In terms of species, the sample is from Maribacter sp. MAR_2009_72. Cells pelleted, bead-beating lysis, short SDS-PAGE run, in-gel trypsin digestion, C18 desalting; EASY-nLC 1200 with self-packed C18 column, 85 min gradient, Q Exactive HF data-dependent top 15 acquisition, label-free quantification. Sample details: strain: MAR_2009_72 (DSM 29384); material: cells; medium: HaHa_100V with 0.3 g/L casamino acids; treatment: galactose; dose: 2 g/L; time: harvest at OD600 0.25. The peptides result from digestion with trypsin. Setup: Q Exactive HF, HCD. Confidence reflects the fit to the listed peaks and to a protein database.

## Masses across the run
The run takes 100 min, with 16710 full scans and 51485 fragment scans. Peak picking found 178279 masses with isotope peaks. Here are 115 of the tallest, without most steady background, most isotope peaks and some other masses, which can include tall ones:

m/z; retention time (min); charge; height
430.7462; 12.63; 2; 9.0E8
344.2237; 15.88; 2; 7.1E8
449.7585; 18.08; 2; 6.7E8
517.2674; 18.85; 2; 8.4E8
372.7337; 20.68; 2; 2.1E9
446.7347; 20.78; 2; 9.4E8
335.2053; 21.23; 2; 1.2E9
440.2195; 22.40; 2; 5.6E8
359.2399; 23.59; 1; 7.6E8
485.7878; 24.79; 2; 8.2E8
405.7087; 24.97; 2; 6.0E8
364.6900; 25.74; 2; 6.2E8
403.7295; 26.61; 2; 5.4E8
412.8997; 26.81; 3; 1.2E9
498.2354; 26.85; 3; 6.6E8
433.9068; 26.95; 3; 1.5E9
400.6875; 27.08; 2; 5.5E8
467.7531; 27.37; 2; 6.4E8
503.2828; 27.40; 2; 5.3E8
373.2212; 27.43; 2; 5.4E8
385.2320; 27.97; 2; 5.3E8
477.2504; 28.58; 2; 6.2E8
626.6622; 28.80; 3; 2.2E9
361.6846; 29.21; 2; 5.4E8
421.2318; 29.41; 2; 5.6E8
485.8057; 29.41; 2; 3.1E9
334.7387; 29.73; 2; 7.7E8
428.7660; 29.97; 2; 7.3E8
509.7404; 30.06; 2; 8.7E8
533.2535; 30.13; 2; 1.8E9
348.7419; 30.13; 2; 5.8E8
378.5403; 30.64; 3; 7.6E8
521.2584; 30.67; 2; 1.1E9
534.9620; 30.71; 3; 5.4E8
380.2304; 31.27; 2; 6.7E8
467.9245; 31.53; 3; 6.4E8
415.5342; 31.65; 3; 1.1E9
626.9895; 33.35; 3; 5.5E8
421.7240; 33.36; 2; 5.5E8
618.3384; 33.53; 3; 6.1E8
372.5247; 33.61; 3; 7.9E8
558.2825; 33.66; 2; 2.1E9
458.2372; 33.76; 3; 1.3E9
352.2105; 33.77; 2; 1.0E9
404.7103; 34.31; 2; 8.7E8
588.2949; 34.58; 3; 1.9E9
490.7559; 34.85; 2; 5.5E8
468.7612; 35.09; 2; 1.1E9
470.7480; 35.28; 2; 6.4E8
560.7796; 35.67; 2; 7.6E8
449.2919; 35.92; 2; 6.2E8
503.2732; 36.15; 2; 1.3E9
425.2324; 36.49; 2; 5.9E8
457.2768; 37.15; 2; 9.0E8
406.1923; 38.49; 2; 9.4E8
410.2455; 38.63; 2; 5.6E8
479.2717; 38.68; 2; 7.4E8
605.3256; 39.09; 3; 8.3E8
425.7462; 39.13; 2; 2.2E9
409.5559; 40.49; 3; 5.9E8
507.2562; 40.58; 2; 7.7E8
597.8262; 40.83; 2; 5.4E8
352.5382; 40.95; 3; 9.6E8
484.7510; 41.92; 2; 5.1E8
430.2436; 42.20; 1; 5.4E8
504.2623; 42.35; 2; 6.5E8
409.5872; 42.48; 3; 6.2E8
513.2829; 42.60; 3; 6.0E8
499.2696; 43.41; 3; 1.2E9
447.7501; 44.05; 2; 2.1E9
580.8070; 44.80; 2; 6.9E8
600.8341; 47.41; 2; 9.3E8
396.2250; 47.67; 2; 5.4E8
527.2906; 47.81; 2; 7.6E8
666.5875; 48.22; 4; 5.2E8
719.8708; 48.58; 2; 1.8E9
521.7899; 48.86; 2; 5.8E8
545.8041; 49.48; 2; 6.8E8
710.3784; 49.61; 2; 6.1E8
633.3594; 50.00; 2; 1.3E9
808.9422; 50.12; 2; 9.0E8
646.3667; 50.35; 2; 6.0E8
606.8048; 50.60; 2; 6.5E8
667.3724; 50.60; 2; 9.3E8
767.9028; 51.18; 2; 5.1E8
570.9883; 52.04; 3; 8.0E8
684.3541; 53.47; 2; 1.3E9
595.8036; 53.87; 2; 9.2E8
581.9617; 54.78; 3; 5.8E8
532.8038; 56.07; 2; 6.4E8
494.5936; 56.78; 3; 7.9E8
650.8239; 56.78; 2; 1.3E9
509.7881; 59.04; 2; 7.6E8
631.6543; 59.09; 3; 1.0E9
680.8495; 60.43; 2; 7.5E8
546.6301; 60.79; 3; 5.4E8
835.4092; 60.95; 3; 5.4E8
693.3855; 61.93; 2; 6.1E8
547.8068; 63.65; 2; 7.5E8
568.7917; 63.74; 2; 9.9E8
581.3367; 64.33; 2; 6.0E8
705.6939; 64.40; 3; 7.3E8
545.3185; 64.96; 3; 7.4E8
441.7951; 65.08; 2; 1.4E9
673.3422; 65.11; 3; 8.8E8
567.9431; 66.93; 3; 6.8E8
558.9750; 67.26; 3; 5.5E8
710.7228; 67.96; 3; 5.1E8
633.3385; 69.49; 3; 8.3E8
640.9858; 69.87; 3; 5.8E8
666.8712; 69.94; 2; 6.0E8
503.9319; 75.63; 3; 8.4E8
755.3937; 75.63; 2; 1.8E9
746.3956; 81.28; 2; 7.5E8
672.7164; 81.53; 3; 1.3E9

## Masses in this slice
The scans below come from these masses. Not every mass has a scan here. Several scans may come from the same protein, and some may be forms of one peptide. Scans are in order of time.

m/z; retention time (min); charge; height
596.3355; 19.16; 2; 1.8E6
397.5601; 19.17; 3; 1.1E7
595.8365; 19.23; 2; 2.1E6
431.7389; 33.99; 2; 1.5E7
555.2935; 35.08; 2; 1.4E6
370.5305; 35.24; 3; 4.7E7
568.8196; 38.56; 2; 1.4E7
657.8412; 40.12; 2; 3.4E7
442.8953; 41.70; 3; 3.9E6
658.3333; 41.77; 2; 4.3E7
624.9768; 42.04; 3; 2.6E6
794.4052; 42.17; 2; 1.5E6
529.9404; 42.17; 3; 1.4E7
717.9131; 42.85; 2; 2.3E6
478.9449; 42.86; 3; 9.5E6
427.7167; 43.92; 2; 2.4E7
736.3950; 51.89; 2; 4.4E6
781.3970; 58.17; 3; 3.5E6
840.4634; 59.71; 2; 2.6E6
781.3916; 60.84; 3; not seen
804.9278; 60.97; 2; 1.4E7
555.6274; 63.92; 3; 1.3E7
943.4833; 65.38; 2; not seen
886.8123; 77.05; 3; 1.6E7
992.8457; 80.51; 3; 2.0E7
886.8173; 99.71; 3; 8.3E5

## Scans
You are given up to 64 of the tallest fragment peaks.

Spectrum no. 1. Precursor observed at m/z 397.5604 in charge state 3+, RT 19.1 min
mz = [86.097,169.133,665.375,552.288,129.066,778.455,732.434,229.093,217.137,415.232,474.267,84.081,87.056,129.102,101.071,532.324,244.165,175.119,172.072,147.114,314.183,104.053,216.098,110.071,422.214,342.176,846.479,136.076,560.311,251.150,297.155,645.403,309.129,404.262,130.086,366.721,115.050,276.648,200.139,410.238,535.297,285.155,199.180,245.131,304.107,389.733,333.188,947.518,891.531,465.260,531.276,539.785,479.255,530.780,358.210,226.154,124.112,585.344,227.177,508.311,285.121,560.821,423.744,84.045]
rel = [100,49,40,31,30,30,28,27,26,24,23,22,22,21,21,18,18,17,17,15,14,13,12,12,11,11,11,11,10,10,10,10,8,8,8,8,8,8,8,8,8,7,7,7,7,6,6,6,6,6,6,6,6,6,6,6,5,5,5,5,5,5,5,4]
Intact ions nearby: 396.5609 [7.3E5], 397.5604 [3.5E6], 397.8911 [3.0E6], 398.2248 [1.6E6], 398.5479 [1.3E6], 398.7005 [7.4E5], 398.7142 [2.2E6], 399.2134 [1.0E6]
Marked peaks:
m/z 84.08: imm K-17
m/z 86.10: imm L/I
m/z 87.06: imm N
m/z 101.07: a2
m/z 110.07: imm H
m/z 115.05: int. GG
m/z 129.07: b2
m/z 129.10: y1-18
m/z 130.09: y1-17
m/z 147.11: y1
m/z 172.07: int. GN
m/z 199.18: int. II-28
m/z 226.15: y2-18
m/z 227.18: int. II
m/z 229.09: int. GGN
m/z 244.17: y2
m/z 251.15: int. IH
m/z 276.65: y5(2+)
m/z 285.16: int. GNI
m/z 309.13: int. HGN
m/z 333.19: y6(2+)
m/z 342.18: int. GGNI
m/z 358.21: y3
m/z 389.73: y7(2+)
m/z 415.23: y4
m/z 422.21: int. IHGN
m/z 465.26: b10-18(2+)
m/z 552.29: y5
m/z 560.31: y11(2+)
m/z 665.38: y6
m/z 778.46: y7
m/z 891.53: y8
m/z 947.52: b10
Peptide call: AGGNIIIHGNPK
How sure: high

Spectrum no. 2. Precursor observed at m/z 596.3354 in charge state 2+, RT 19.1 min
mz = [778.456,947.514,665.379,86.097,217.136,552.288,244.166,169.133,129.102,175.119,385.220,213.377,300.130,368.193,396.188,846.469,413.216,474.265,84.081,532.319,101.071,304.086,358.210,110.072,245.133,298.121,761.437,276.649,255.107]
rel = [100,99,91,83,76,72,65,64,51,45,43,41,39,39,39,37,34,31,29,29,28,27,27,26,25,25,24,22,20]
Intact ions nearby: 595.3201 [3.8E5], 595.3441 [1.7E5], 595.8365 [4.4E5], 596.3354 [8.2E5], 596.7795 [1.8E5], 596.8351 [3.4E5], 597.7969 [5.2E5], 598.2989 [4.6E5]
Marked peaks:
m/z 84.08: imm K-17
m/z 86.10: imm L/I
m/z 101.07: a2
m/z 110.07: imm H
m/z 129.10: y1-18
m/z 244.17: y2
m/z 300.13: b4
m/z 358.21: y3
m/z 385.22: a5
m/z 396.19: b5-17
m/z 413.22: b5
m/z 474.27: b10(2+)
m/z 552.29: y5
m/z 665.38: y6
m/z 761.44: y7-17
m/z 778.46: y7
m/z 947.51: b10
Peptide call: AGGNIIIHGNPK selected as M+1
How sure: high

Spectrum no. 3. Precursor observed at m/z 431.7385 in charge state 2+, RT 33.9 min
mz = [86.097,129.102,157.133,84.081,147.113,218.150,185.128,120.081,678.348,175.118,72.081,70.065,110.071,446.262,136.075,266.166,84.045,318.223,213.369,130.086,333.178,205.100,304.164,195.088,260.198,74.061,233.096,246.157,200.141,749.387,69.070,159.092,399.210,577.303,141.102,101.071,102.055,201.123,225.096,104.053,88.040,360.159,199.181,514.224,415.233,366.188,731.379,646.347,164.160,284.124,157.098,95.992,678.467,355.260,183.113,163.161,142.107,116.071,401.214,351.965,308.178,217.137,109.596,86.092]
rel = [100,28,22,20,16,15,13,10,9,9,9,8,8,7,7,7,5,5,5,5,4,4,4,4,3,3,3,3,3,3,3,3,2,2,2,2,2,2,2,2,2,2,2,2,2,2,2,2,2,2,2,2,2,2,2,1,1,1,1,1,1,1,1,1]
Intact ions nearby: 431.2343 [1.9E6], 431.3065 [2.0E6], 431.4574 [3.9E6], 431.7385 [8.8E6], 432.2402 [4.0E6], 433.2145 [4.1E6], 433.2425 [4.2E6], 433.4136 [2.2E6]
Marked peaks:
m/z 74.06: imm T
m/z 84.08: imm K-17
m/z 86.10: imm L/I
m/z 88.04: imm D
m/z 104.05: imm M
m/z 129.10: y1-18
m/z 130.09: y1-17
m/z 147.11: y1
m/z 157.13: a2
m/z 185.13: b2
m/z 200.14: y2-18
m/z 201.12: y2-17
m/z 205.10: int. TM-28
m/z 218.15: y2
m/z 233.10: int. TM
m/z 333.18: y3
m/z 360.16: int. MLD
m/z 366.19: y7-18(2+)
m/z 399.21: b4-18
m/z 446.26: y4
m/z 577.30: y5
m/z 678.35: y6
m/z 731.38: y7-18
m/z 749.39: y7
Peptide call: LATMLDAK
How sure: high

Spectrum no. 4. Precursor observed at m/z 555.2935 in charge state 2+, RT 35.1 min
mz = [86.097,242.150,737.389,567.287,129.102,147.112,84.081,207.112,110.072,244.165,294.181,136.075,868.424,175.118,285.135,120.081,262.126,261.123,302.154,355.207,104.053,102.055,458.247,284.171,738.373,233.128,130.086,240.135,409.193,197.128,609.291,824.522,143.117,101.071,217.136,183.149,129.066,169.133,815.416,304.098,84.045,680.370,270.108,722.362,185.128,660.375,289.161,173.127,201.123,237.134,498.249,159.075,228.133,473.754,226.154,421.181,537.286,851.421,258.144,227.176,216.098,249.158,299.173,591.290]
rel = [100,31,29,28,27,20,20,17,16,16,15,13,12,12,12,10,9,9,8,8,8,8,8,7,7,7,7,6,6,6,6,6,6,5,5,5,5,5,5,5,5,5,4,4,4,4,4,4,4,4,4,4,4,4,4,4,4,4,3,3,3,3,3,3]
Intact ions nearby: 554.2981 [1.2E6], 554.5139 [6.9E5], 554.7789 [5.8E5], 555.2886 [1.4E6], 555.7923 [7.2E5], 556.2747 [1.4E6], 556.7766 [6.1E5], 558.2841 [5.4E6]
Marked peaks:
m/z 84.08: imm K-17
m/z 86.10: imm L/I
m/z 101.07: a2
m/z 104.05: imm M
m/z 110.07: imm H
m/z 129.07: b2
m/z 129.10: y1-18
m/z 130.09: y1-17
m/z 147.11: y1
m/z 185.13: int. AL
m/z 242.15: b3
m/z 284.17: y2
m/z 302.15: int. LMG
m/z 355.21: y3
m/z 421.18: int. PDAH
m/z 567.29: y5
m/z 680.37: y6
m/z 737.39: y7
m/z 868.42: y8
Peptide call: GALMGLPDAHK
How sure: high

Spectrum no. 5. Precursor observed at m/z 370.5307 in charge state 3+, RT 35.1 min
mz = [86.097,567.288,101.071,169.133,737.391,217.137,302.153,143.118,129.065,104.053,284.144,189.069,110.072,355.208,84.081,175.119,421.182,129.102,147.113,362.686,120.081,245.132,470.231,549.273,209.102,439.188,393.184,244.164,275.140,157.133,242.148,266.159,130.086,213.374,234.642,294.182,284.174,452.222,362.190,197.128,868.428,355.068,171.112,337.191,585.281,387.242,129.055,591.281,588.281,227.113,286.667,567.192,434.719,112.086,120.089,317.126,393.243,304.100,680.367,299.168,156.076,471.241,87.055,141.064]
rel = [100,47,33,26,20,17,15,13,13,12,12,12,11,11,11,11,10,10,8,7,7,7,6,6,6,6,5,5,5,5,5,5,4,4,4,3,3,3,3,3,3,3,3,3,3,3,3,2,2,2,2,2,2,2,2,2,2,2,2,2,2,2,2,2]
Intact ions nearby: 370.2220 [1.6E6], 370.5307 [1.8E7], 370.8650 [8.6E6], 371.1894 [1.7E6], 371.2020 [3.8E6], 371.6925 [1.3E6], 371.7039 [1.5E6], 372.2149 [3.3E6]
The same neutral mass as scan 4, at another charge and at about the same time. Recurring here: scan 4's b3, y1, y2, y3, y5, y6, y7 and y8.
Marked peaks:
m/z 84.08: imm K-17
m/z 86.10: imm L/I
m/z 101.07: a2
m/z 104.05: imm M
m/z 110.07: imm H
m/z 129.07: b2
m/z 129.10: y1-18
m/z 130.09: y1-17
m/z 143.12: int. GL-28
m/z 147.11: y1
m/z 171.11: int. GL
m/z 189.07: int. MG
m/z 209.10: int. AH
m/z 217.14: int. LM-28
m/z 242.15: b3
m/z 245.13: int. LM
m/z 266.16: y2-18
m/z 275.14: y5-18(2+)
m/z 284.14: y5(2+)
m/z 284.17: y2
m/z 302.15: int. LMG
m/z 355.21: y3
m/z 421.18: int. PDAH
m/z 434.72: y8(2+)
m/z 452.22: y4-18
m/z 470.23: y4
m/z 549.27: y5-18
m/z 567.29: y5
m/z 680.37: y6
m/z 737.39: y7
m/z 868.43: y8
Peptide call: GALMGLPDAHK
How sure: high

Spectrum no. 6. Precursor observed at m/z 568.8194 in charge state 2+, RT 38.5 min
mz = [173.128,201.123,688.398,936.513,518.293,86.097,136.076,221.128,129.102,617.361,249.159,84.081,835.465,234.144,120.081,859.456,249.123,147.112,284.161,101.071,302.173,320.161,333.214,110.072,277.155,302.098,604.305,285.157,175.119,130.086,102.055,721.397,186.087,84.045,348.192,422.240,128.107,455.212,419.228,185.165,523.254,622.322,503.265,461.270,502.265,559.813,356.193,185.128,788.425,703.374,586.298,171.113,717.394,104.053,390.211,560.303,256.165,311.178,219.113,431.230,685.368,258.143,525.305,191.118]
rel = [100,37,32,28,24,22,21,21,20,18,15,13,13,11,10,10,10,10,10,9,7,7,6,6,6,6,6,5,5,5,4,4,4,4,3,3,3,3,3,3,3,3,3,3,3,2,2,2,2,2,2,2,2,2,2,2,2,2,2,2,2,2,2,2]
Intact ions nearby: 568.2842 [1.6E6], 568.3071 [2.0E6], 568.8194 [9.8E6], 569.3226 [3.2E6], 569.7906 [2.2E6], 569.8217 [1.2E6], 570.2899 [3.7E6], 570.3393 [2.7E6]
Marked peaks:
m/z 84.05: imm Q-17
m/z 84.08: imm K-17
m/z 101.07: imm Q
m/z 120.08: imm F
m/z 129.10: y1-18
m/z 130.09: y1-17
m/z 147.11: y1
m/z 171.11: int. AV
m/z 173.13: a2
m/z 186.09: int. GQ
m/z 191.12: int. FA-28
m/z 201.12: b2
m/z 219.11: int. FA
m/z 221.13: int. TF-28
m/z 234.14: y2
m/z 249.12: int. TF
m/z 284.16: b3-18
m/z 285.16: int. VGQ
m/z 302.17: b3
m/z 320.16: int. TFA
m/z 333.21: y3
m/z 348.19: int. VTF
m/z 356.19: int. AVGQ
m/z 419.23: int. VTFA
m/z 431.23: b4-18
m/z 461.27: y4
m/z 502.27: b5-18
m/z 518.29: y5
m/z 559.81: parent-18(2+)
m/z 560.30: parent-17(2+)
m/z 617.36: y6
m/z 688.40: y7
m/z 835.47: y8
m/z 936.51: y9
Peptide call: TVTFAVGQVSK
How sure: high

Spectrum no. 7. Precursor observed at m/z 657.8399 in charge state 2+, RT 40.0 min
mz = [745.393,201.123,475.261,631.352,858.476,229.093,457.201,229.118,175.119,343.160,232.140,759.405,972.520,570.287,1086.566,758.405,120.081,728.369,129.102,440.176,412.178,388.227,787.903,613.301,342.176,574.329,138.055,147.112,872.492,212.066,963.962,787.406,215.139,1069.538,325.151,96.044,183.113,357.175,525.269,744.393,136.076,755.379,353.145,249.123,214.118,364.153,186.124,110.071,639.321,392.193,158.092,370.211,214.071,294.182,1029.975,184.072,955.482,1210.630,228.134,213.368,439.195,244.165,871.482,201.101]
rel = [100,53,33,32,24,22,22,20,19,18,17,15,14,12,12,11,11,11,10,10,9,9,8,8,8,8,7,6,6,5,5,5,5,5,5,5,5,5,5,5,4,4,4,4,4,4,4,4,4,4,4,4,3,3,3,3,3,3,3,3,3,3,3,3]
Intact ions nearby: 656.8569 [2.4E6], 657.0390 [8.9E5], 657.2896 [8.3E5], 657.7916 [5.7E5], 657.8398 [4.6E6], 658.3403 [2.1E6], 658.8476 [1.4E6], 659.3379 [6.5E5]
Marked peaks:
m/z 158.09: y1-17
m/z 175.12: y1
m/z 201.12: a2
m/z 214.12: int. GVG
m/z 228.13: int. IN
m/z 229.09: int. NN
m/z 229.12: b2
m/z 232.14: y2
m/z 325.15: b3-18
m/z 342.18: int. INN
m/z 343.16: b3
m/z 388.23: y4
m/z 439.20: b4-18
m/z 440.18: b4-17
m/z 457.20: b4
m/z 475.26: y5
m/z 570.29: b5
m/z 574.33: y6
m/z 631.35: y7
m/z 728.37: y8-17
m/z 745.39: y8
m/z 858.48: y9
m/z 972.52: y10
m/z 1069.54: y11-17
m/z 1086.57: y11
Peptide call: DINNINGVSGVGR
How sure: high

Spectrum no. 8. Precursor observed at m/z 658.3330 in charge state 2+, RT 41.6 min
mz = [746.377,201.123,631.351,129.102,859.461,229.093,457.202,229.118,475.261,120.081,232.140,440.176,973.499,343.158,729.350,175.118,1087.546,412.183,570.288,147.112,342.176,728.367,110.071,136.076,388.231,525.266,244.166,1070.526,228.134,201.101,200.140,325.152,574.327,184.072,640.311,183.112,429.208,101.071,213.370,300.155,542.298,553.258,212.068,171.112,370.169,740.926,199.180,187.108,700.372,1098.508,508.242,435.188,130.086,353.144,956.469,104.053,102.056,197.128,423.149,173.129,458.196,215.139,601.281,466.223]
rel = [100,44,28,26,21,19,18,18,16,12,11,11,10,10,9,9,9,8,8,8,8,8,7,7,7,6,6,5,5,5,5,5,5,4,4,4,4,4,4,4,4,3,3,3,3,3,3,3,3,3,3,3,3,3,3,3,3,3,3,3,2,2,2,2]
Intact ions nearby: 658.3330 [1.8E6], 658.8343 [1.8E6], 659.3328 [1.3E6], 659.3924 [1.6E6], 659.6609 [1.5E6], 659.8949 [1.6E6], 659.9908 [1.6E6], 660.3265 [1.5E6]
Relative to scan 7, the neutral mass is about 0.99 Da heavier. Recurring here: that scan's b4, b5, y1, y2, y4, y5, y6 and y7. Shifted by that mass: that scan's y8 to 746.38, y9 to 859.46, y10 to 973.50, y11 to 1087.55.
Marked peaks:
m/z 175.12: y1
m/z 187.11: int. VS
m/z 200.14: int. IN-28
m/z 201.12: a2
m/z 228.13: int. IN
m/z 229.09: int. NN
m/z 229.12: b2
m/z 232.14: y2
m/z 325.15: b3-18
m/z 342.18: int. INN
m/z 343.16: b3
m/z 388.23: y4
m/z 429.21: a4
m/z 440.18: b4-17
m/z 457.20: b4
m/z 475.26: y5
m/z 553.26: b5-17
m/z 570.29: b5
m/z 574.33: y6
m/z 631.35: y7
m/z 728.37: y8-18
m/z 729.35: y8-17
m/z 746.38: y8
m/z 859.46: y9
m/z 956.47: y10-17
m/z 973.50: y10
m/z 1070.53: y11-17
m/z 1087.55: y11
Peptide call: DINNIN[Deamidated]GVSGVGR
How sure: high

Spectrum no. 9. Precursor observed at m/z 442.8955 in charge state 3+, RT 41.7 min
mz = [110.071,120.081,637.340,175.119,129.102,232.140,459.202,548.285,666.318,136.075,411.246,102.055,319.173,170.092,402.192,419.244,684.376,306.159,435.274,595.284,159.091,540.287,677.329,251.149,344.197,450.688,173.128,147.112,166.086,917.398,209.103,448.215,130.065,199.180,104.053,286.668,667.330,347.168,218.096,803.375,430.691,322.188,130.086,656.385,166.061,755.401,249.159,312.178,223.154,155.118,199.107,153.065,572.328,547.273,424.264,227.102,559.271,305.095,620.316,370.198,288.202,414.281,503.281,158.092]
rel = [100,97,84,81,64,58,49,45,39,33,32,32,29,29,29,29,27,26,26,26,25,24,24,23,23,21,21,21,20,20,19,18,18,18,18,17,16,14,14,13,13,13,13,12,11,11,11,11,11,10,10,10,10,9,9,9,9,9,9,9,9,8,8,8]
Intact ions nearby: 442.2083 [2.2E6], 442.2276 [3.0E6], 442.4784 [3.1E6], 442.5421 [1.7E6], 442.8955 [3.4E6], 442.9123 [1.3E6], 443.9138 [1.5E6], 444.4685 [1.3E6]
Marked peaks:
m/z 102.06: imm E
m/z 104.05: imm M
m/z 120.08: imm F
m/z 158.09: y1-17
m/z 175.12: y1
m/z 306.16: y2
m/z 419.24: y3
m/z 503.28: b5
m/z 548.29: y4
m/z 677.33: y5
Peptide call: LKSSSFEELMR
How sure: fairly high
Source protein: DUF4252 domain-containing protein (SAMN05192540_3422, A0A1H4TBI7, Maribacter dokdonensis)
Likely also present: NMYIHAFTDGR (3+), giving y2 232.14, y3 347.17, y4 448.22, y5 595.28, y6 666.32, y7 803.38

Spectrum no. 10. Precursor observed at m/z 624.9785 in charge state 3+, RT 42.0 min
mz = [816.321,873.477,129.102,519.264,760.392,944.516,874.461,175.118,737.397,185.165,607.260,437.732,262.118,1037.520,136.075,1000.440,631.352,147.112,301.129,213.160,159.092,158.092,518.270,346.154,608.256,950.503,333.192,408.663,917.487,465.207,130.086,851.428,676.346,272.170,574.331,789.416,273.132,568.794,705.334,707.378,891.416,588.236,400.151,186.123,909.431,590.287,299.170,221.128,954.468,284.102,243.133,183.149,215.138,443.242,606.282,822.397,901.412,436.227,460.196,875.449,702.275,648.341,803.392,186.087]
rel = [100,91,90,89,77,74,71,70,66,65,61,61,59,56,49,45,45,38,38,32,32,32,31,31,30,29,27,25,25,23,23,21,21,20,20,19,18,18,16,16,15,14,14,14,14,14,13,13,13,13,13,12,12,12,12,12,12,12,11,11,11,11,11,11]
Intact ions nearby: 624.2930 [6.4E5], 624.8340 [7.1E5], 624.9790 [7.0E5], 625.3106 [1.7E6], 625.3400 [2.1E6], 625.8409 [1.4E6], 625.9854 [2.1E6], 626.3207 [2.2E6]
Marked peaks:
m/z 158.09: y1-17
m/z 175.12: y1
m/z 299.17: int. NLA
m/z 400.15: b8-17(2+)
m/z 408.66: b8(2+)
m/z 465.21: b9(2+)
m/z 518.27: y5
m/z 588.24: b6
m/z 631.35: y6
m/z 702.28: b7
m/z 760.39: y7
m/z 816.32: b8
m/z 873.48: y8
m/z 944.52: y9
m/z 1000.44: b10
Peptide call: RDGSGDNNLAIELNTGAR
How sure: high

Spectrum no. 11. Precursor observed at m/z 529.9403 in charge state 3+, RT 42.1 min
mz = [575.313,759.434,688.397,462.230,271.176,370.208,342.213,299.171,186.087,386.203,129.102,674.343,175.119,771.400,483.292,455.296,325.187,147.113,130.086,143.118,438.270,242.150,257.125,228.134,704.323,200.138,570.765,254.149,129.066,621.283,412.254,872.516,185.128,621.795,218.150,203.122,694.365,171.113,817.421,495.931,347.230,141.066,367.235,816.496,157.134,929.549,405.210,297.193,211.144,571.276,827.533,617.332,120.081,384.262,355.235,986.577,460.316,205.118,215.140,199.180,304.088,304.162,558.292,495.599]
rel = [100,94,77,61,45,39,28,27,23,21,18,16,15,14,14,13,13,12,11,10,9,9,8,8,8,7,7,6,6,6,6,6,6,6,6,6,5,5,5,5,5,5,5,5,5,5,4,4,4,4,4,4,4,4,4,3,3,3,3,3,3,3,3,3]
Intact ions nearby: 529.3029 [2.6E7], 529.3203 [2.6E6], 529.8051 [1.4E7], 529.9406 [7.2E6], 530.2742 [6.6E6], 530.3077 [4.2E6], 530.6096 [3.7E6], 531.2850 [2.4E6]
Marked peaks:
m/z 129.10: y1-18
m/z 130.09: y1-17
m/z 147.11: y1
m/z 215.14: b2
m/z 386.20: y8(2+)
m/z 617.33: y6
m/z 674.34: y7
m/z 704.32: b6
m/z 771.40: y8
m/z 817.42: b7
Peptide call: LTDKMDLPGGDQLGK
How sure: fairly high
Source protein: DUF4252 domain-containing protein (SAMN05192540_3422, A0A1H4TBI7, Maribacter dokdonensis)

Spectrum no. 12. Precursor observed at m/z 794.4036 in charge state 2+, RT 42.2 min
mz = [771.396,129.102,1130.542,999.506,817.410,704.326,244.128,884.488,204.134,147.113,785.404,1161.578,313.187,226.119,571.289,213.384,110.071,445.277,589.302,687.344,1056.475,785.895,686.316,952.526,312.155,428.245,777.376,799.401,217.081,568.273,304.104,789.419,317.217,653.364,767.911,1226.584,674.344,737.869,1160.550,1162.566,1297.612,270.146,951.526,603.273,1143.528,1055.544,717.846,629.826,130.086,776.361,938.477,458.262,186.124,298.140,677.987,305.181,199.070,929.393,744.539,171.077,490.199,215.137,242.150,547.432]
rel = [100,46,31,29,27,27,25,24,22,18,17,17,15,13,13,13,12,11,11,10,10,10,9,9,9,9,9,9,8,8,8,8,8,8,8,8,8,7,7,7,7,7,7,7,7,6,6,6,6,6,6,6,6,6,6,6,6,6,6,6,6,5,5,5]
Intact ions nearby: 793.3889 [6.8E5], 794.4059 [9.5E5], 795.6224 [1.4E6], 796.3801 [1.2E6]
The same neutral mass as scan 11, in a different charge state and at about the same time. Recurring here: scan 11's b2, b6, b7, y1, y7 and y8.
Marked peaks:
m/z 129.10: y1-18
m/z 130.09: y1-17
m/z 147.11: y1
m/z 186.12: y2-18
m/z 199.07: int. TD-18
m/z 204.13: y2
m/z 215.14: b2
m/z 217.08: int. TD
m/z 242.15: int. QL
m/z 244.13: int. DK
m/z 312.16: b3-18
m/z 317.22: y3
m/z 428.25: y4-17
m/z 445.28: y4
m/z 458.26: b4
m/z 490.20: int. DKMD
m/z 568.27: int. PGGDQL
m/z 571.29: b5-18
m/z 589.30: b5
m/z 629.83: y12(2+)
m/z 674.34: y7
m/z 686.32: b6-18
m/z 687.34: y13(2+)
m/z 704.33: b6
m/z 737.87: y14(2+)
m/z 771.40: y8
m/z 785.40: parent-18(2+)
m/z 785.90: parent-17(2+)
m/z 789.42: a7
m/z 799.40: b7-18
m/z 817.41: b7
m/z 884.49: y9
m/z 999.51: y10
m/z 1130.54: y11
m/z 1143.53: b11
Peptide call: LTDKMDLPGGDQLGK
How sure: high
Source protein: DUF4252 domain-containing protein (SAMN05192540_3422, A0A1H4TBI7, Maribacter dokdonensis)

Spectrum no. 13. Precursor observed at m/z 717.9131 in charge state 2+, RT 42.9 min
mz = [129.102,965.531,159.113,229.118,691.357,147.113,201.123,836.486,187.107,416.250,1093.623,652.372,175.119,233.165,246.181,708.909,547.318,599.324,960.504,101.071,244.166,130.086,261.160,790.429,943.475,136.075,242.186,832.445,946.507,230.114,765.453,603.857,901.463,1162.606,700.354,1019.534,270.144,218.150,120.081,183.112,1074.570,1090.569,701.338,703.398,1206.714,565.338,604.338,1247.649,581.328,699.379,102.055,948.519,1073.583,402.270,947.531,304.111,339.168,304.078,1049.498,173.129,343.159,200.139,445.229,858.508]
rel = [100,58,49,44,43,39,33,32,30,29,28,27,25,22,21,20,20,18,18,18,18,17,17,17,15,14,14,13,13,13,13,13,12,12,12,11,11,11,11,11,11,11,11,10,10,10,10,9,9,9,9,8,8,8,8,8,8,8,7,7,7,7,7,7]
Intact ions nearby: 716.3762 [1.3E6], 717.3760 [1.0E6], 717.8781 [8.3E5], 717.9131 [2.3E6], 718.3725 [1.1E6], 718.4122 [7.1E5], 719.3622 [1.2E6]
Marked peaks:
m/z 102.06: a1
m/z 129.10: y1-18
m/z 130.09: y1-17
m/z 136.08: imm Y
m/z 147.11: y1
m/z 201.12: a2
m/z 229.12: b2
m/z 246.18: y2
m/z 402.27: y4
m/z 547.32: y10(2+)
m/z 565.34: y5
m/z 581.33: b5-18
m/z 603.86: y11(2+)
m/z 652.37: y6
m/z 708.91: parent-18(2+)
m/z 765.45: y7
m/z 836.49: y8
m/z 947.53: y9-18
m/z 965.53: y9
m/z 1090.57: b10
m/z 1093.62: y10
m/z 1206.71: y11
Peptide call: EVIKEAISYGVVK
How sure: high

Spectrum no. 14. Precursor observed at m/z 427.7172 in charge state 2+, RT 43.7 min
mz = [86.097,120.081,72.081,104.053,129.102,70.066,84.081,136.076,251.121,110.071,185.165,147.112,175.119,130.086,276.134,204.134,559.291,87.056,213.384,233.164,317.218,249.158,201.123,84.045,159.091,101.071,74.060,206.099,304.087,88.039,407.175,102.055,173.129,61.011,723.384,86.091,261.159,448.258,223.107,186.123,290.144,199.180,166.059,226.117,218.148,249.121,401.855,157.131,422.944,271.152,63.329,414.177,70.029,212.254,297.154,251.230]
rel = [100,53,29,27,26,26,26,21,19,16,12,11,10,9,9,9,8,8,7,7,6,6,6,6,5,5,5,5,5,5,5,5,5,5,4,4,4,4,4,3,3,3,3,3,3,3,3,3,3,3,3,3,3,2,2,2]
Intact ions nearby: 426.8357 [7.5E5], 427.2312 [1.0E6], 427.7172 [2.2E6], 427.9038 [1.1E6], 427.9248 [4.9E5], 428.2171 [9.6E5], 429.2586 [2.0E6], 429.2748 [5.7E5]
Marked peaks:
m/z 84.05: imm Q-17
m/z 84.08: imm K-17
m/z 86.10: imm L/I
m/z 101.07: imm Q
m/z 104.05: imm M
m/z 120.08: imm F
m/z 129.10: y1-18
m/z 130.09: y1-17
m/z 147.11: y1
m/z 186.12: y2-18
m/z 204.13: y2
m/z 251.12: a2
m/z 276.13: int. FQ
m/z 317.22: y3
m/z 407.18: b3
m/z 448.26: y4
m/z 559.29: y5-17
m/z 723.38: y6
Peptide call: MFQMLGK
How sure: high
Source protein: DUF4252 domain-containing protein (SAMN05192540_3422, A0A1H4TBI7, Maribacter dokdonensis)

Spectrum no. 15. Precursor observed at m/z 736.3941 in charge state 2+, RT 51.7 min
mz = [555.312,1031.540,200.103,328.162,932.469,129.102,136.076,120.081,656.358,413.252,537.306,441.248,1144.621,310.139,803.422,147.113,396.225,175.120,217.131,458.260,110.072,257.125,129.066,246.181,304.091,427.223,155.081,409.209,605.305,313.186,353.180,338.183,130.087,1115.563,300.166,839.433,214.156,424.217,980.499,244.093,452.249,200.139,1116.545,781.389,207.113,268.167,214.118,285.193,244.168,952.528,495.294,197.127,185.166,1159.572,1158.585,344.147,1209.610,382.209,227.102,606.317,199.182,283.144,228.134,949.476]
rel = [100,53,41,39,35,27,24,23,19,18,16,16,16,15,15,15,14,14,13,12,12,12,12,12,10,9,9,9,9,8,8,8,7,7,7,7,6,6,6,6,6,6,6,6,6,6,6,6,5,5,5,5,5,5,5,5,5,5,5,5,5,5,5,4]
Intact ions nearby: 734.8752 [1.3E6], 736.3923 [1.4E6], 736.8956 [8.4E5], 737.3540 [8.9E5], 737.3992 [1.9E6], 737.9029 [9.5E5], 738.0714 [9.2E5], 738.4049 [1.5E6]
Marked peaks:
m/z 120.08: imm F
m/z 129.07: b2
m/z 129.10: y1-18
m/z 130.09: y1-17
m/z 147.11: y1
m/z 200.10: b3
m/z 246.18: y2
m/z 257.13: int. GAQ
m/z 300.17: a4
m/z 310.14: int. PPD
m/z 313.19: int. AQI
m/z 328.16: b4
m/z 409.21: int. PPDV
m/z 413.25: a5
m/z 424.22: b5-17
m/z 441.25: b5
m/z 458.26: y4
m/z 537.31: y5-18
m/z 555.31: y5
m/z 656.36: y6
m/z 803.42: y7
m/z 932.47: y8
m/z 1031.54: y9
m/z 1144.62: y10
Peptide call: AGAQIVEFTPPDVK
How sure: high

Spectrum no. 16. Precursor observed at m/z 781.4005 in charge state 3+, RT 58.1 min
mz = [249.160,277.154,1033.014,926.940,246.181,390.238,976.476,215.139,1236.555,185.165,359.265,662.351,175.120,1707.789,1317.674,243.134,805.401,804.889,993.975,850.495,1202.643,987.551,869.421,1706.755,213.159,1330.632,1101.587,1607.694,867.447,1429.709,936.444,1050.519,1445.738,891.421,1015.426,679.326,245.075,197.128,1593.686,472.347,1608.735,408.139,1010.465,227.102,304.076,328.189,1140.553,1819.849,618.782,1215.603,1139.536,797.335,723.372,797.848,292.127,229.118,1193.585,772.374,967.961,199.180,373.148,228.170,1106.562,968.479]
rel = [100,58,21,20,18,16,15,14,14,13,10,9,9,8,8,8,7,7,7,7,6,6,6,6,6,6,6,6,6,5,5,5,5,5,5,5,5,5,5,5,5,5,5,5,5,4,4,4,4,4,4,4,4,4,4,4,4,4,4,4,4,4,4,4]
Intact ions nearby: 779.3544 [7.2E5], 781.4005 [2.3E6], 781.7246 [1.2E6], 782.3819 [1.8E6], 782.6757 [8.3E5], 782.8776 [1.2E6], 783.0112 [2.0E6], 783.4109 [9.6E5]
Marked peaks:
m/z 185.17: int. LV-28
m/z 213.16: int. LV
m/z 228.17: y2-18
m/z 245.08: int. DE
m/z 246.18: y2
m/z 249.16: a2
m/z 277.15: b2
m/z 292.13: int. YQ
m/z 359.27: y3
m/z 390.24: b3
m/z 408.14: int. DEY
m/z 472.35: y4
m/z 723.37: y12(2+)
m/z 804.89: y13(2+)
m/z 850.50: y7
m/z 869.42: y14(2+)
m/z 926.94: y15(2+)
m/z 967.96: y16-17(2+)
m/z 976.48: y16(2+)
m/z 987.55: y8
m/z 1033.01: y17(2+)
m/z 1101.59: y9
m/z 1139.54: b9
m/z 1202.64: y10
m/z 1317.67: y11
m/z 1445.74: y12
m/z 1706.76: b14
Peptide call: YILVDEYQDTNHSQYLIVK selected as M+1
How sure: fairly high
Source protein: DNA 3'-5' helicase (SAMN05192540_2764, A0A1H4R567, Maribacter dokdonensis)

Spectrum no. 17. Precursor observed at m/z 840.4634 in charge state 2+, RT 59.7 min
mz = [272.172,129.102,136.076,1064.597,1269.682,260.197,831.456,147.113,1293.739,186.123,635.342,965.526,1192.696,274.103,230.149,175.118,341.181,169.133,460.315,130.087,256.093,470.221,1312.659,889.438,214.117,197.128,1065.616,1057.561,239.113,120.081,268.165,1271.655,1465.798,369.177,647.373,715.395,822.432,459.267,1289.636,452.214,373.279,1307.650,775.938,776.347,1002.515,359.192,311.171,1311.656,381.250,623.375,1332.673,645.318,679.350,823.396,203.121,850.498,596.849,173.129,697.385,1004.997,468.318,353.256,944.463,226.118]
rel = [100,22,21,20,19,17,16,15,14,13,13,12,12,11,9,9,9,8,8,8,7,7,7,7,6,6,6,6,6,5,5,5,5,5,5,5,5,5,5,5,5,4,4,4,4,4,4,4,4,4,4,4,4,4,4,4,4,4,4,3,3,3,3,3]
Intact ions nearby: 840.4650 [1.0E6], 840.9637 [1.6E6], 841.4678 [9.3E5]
Marked peaks:
m/z 129.10: y1-18
m/z 130.09: y1-17
m/z 136.08: imm Y
m/z 147.11: y1
m/z 230.15: int. TK
m/z 256.09: b3-18
m/z 260.20: y2
m/z 274.10: b3
m/z 359.19: int. GSIT
m/z 369.18: b4-18
m/z 373.28: y3
m/z 460.32: y4
m/z 470.22: b5-18
m/z 596.85: y10(2+)
m/z 623.38: y5
m/z 645.32: b12-18(2+)
m/z 647.37: y11(2+)
m/z 697.39: b7-18
m/z 715.40: b7
m/z 775.94: y14(2+)
m/z 831.46: parent-18(2+)
m/z 850.50: y7
m/z 944.46: b9
m/z 965.53: y8
m/z 1057.56: b10
m/z 1064.60: y9
m/z 1192.70: y10
m/z 1289.64: b12-18
m/z 1293.74: y11
m/z 1307.65: b12
Peptide call: EGSITKVDNLYSILK
How sure: high

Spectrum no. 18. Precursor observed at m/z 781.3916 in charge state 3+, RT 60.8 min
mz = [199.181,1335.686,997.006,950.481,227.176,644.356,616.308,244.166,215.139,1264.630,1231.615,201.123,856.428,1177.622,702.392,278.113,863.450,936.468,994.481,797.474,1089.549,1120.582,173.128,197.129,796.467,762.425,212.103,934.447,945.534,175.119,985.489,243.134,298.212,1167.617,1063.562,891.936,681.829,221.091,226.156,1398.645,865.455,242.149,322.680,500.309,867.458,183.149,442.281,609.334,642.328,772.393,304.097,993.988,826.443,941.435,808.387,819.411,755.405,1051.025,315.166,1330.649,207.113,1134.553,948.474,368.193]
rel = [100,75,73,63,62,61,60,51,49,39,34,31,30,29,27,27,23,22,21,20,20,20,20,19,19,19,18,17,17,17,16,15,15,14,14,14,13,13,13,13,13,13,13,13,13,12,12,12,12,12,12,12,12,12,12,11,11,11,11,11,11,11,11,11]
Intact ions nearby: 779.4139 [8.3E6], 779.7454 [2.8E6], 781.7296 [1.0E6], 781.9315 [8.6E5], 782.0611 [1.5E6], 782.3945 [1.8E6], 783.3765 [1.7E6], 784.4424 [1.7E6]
Marked peaks:
m/z 215.14: a2
m/z 243.13: b2
m/z 315.17: y3-18
m/z 808.39: y7
m/z 936.47: y18(2+)
m/z 993.99: y19(2+)
m/z 994.48: y19(2+) 13C
m/z 997.01: b19-17(2+)
m/z 1330.65: y12
Peptide call: EIIDNSGLAVHSAVQFQEAADK
How sure: low

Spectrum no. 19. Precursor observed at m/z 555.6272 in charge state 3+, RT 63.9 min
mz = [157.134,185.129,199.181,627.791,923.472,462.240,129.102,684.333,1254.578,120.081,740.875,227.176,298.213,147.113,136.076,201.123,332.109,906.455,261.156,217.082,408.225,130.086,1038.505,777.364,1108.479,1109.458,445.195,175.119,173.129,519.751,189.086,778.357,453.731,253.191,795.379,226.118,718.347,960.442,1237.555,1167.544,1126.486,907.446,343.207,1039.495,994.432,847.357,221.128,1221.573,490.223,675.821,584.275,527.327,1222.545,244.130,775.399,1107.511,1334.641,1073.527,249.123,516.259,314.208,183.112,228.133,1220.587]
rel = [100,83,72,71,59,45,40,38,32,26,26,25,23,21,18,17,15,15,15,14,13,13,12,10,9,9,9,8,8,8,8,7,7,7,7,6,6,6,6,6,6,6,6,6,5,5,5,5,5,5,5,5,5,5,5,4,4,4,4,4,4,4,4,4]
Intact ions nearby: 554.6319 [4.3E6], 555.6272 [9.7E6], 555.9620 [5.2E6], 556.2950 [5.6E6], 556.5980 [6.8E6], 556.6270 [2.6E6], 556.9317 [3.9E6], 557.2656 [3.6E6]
Marked peaks:
m/z 120.08: imm F
m/z 129.10: y1-18
m/z 130.09: y1-17
m/z 147.11: y1
m/z 157.13: a2
m/z 173.13: int. IS-28
m/z 183.11: int. IS-18
m/z 185.13: b2
m/z 189.09: int. SE-28
m/z 199.18: int. LL-28
m/z 201.12: int. IS
m/z 217.08: int. SE
m/z 227.18: int. LL
m/z 244.13: y2-17
m/z 261.16: y2
m/z 298.21: b3
m/z 314.21: int. LIS
m/z 332.11: int. SED
m/z 408.23: y3
m/z 445.20: int. ISED
m/z 453.73: y7-17(2+)
m/z 462.24: y7(2+)
m/z 516.26: int. DPFR
m/z 519.75: y8(2+)
m/z 584.28: y9(2+)
m/z 627.79: y10(2+)
m/z 675.82: y11-17(2+)
m/z 684.33: y11(2+)
m/z 740.88: y12(2+)
m/z 777.36: int. PFRDFN
m/z 906.46: y7-17
m/z 923.47: y7
m/z 1038.51: y8
m/z 1167.54: y9
m/z 1237.56: y10-17
m/z 1254.58: y10
Peptide call: ALLISEDPFRDFNK
How sure: high

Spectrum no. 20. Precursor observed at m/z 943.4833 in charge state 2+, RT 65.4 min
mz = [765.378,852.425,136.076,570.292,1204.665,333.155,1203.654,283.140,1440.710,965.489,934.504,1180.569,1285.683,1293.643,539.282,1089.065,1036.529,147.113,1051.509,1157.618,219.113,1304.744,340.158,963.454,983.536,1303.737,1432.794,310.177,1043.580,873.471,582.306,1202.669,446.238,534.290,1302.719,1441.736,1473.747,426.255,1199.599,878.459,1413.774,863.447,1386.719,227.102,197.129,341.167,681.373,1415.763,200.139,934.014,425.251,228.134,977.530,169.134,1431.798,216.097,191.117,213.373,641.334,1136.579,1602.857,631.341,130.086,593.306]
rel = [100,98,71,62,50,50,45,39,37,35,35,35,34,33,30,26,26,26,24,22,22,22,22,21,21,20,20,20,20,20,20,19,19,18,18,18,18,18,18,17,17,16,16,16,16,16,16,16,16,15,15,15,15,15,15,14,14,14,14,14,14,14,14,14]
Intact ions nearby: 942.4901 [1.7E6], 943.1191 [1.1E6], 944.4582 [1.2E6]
Marked peaks:
m/z 130.09: y1-17
m/z 136.08: imm Y
m/z 147.11: y1
m/z 191.12: a2
m/z 219.11: b2
m/z 283.14: int. PNA
m/z 310.18: y2
m/z 333.16: b3
m/z 446.24: b4
m/z 570.29: y4
m/z 593.31: b5
m/z 641.33: y5
m/z 852.43: y7
m/z 963.45: y8-17
m/z 1051.51: y9
m/z 1180.57: y10
m/z 1293.64: y11
m/z 1440.71: y12
Peptide call: AFNIFIEAQPNAPYYK
How sure: fairly high
Likely also present: KNEISVNTSYFTNEYASLPEYQTK (3+), giving y4 539.28, y6 765.38, y7 878.46, y8 965.49, y9 1036.53, y10 1199.60

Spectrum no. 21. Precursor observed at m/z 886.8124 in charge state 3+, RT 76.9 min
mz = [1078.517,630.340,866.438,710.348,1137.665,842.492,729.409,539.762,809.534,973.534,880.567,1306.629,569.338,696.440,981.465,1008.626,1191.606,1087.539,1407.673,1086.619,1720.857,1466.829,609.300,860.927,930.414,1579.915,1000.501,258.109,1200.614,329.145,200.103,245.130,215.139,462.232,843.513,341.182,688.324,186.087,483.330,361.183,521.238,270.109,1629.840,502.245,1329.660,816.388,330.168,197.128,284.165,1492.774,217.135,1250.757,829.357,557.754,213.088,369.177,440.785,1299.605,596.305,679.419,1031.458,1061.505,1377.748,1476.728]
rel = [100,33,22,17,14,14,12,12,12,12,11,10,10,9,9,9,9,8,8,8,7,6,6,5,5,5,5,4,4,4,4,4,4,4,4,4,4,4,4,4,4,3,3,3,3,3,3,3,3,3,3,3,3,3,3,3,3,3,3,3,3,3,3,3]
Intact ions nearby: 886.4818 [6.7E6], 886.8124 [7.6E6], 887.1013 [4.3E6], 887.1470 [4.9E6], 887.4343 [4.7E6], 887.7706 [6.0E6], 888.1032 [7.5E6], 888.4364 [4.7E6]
Marked peaks:
m/z 197.13: int. LT-18
m/z 200.10: int. AQ
m/z 213.09: int. PD
m/z 215.14: int. LT
m/z 258.11: int. QE
m/z 270.11: int. PDG
m/z 329.15: int. AQE
m/z 330.17: int. LTD
m/z 361.18: y3
m/z 369.18: int. PDGV
m/z 440.79: b8(2+)
m/z 462.23: y4
m/z 483.33: b4
m/z 539.76: y10(2+)
m/z 569.34: b10(2+)
m/z 596.31: y11(2+)
m/z 609.30: y5
m/z 679.42: b6-17
m/z 696.44: b6
m/z 710.35: y6
m/z 809.53: b7
m/z 866.44: y8
m/z 880.57: b8
m/z 981.47: y9
m/z 1008.63: b9
m/z 1078.52: y10
m/z 1137.67: b10
m/z 1191.61: y11
m/z 1250.76: b11
m/z 1306.63: y12
m/z 1407.67: y13
m/z 1466.83: b13
m/z 1579.92: b14
Peptide call: KIQLNVLAQELTDLPDGVTFTGER selected as M+1
How sure: high

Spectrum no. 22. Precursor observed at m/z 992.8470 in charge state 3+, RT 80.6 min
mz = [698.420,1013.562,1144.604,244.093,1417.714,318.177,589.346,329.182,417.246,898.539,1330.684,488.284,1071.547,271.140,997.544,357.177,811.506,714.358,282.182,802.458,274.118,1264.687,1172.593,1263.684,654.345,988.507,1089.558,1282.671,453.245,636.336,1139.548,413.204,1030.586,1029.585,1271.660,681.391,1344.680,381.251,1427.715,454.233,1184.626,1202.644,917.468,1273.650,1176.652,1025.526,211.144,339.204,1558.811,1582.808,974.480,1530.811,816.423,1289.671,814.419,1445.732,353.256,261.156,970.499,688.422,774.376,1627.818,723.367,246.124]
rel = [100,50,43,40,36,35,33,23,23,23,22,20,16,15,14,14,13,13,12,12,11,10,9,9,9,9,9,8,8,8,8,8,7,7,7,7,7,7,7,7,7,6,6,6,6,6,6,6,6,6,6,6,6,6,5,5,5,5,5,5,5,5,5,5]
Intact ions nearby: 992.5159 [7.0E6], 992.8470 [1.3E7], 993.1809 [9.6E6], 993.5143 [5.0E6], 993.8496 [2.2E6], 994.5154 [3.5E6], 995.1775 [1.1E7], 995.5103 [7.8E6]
Marked peaks: -
Peptide call: not identified

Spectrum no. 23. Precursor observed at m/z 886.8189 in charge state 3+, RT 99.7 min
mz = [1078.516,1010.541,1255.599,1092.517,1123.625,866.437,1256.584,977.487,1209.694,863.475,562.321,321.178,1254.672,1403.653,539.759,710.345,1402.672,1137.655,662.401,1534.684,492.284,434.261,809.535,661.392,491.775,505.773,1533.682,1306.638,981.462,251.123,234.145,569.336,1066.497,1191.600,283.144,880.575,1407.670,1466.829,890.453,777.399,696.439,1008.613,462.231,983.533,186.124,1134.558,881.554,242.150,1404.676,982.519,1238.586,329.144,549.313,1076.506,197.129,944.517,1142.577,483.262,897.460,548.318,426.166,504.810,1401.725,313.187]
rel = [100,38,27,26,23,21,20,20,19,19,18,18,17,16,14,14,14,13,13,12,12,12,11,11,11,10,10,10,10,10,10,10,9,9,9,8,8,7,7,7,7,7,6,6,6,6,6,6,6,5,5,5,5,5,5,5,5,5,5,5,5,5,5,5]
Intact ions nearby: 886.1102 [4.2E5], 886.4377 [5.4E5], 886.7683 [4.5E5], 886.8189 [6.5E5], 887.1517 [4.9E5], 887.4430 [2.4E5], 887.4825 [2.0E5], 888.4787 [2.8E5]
Marked peaks:
m/z 313.19: int. LAQ
m/z 329.14: int. AQE
m/z 462.23: y4
m/z 504.81: b9(2+)
m/z 539.76: y10(2+)
m/z 569.34: b10(2+)
m/z 696.44: b6
m/z 710.35: y6
m/z 809.54: b7
m/z 866.44: y8
m/z 880.58: b8
m/z 981.46: y9
m/z 1008.61: b9
m/z 1078.52: y10
m/z 1137.66: b10
m/z 1191.60: y11
m/z 1306.64: y12
m/z 1407.67: y13
m/z 1466.83: b13
Peptide call: KIQLNVLAQELTDLPDGVTFTGER selected as M+1
How sure: fairly high

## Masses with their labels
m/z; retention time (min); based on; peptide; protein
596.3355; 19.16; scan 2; AGGNIIIHGNPK selected as M+1; -
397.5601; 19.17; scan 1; AGGNIIIHGNPK; -
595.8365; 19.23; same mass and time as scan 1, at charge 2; AGGNIIIHGNPK; -
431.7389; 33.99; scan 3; LATMLDAK; -
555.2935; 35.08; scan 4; GALMGLPDAHK; -
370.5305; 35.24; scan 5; GALMGLPDAHK; -
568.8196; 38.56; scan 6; TVTFAVGQVSK; -
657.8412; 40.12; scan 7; DINNINGVSGVGR; -
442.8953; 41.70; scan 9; LKSSSFEELMR; DUF4252 domain-containing protein (A0A1H4TBI7)
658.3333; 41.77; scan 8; DINNIN[Deamidated]GVSGVGR; -
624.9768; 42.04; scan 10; RDGSGDNNLAIELNTGAR; -
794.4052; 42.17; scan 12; LTDKMDLPGGDQLGK; DUF4252 domain-containing protein (A0A1H4TBI7)
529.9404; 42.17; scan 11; LTDKMDLPGGDQLGK; DUF4252 domain-containing protein (A0A1H4TBI7)
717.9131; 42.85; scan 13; EVIKEAISYGVVK; -
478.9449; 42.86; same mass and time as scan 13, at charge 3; EVIKEAISYGVVK; -
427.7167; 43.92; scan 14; MFQMLGK; DUF4252 domain-containing protein (A0A1H4TBI7)
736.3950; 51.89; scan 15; AGAQIVEFTPPDVK; -
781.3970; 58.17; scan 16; YILVDEYQDTNHSQYLIVK selected as M+1; DNA 3'-5' helicase (A0A1H4R567)
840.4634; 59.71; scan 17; EGSITKVDNLYSILK; -
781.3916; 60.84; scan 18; EIIDNSGLAVHSAVQFQEAADK (only a guess); -
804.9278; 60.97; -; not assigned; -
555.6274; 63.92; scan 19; ALLISEDPFRDFNK; -
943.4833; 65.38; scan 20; AFNIFIEAQPNAPYYK; -
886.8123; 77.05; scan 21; KIQLNVLAQELTDLPDGVTFTGER selected as M+1; -
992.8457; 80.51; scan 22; not assigned; -
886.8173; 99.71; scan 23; KIQLNVLAQELTDLPDGVTFTGER selected as M+1; -

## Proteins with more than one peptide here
- Scans 9, 11, 12 and 14: 3 peptides of DUF4252 domain-containing protein (SAMN05192540_3422, A0A1H4TBI7, Maribacter dokdonensis). These scans cover residues 41-47, 92-102 and 164-178 of its 184 residues.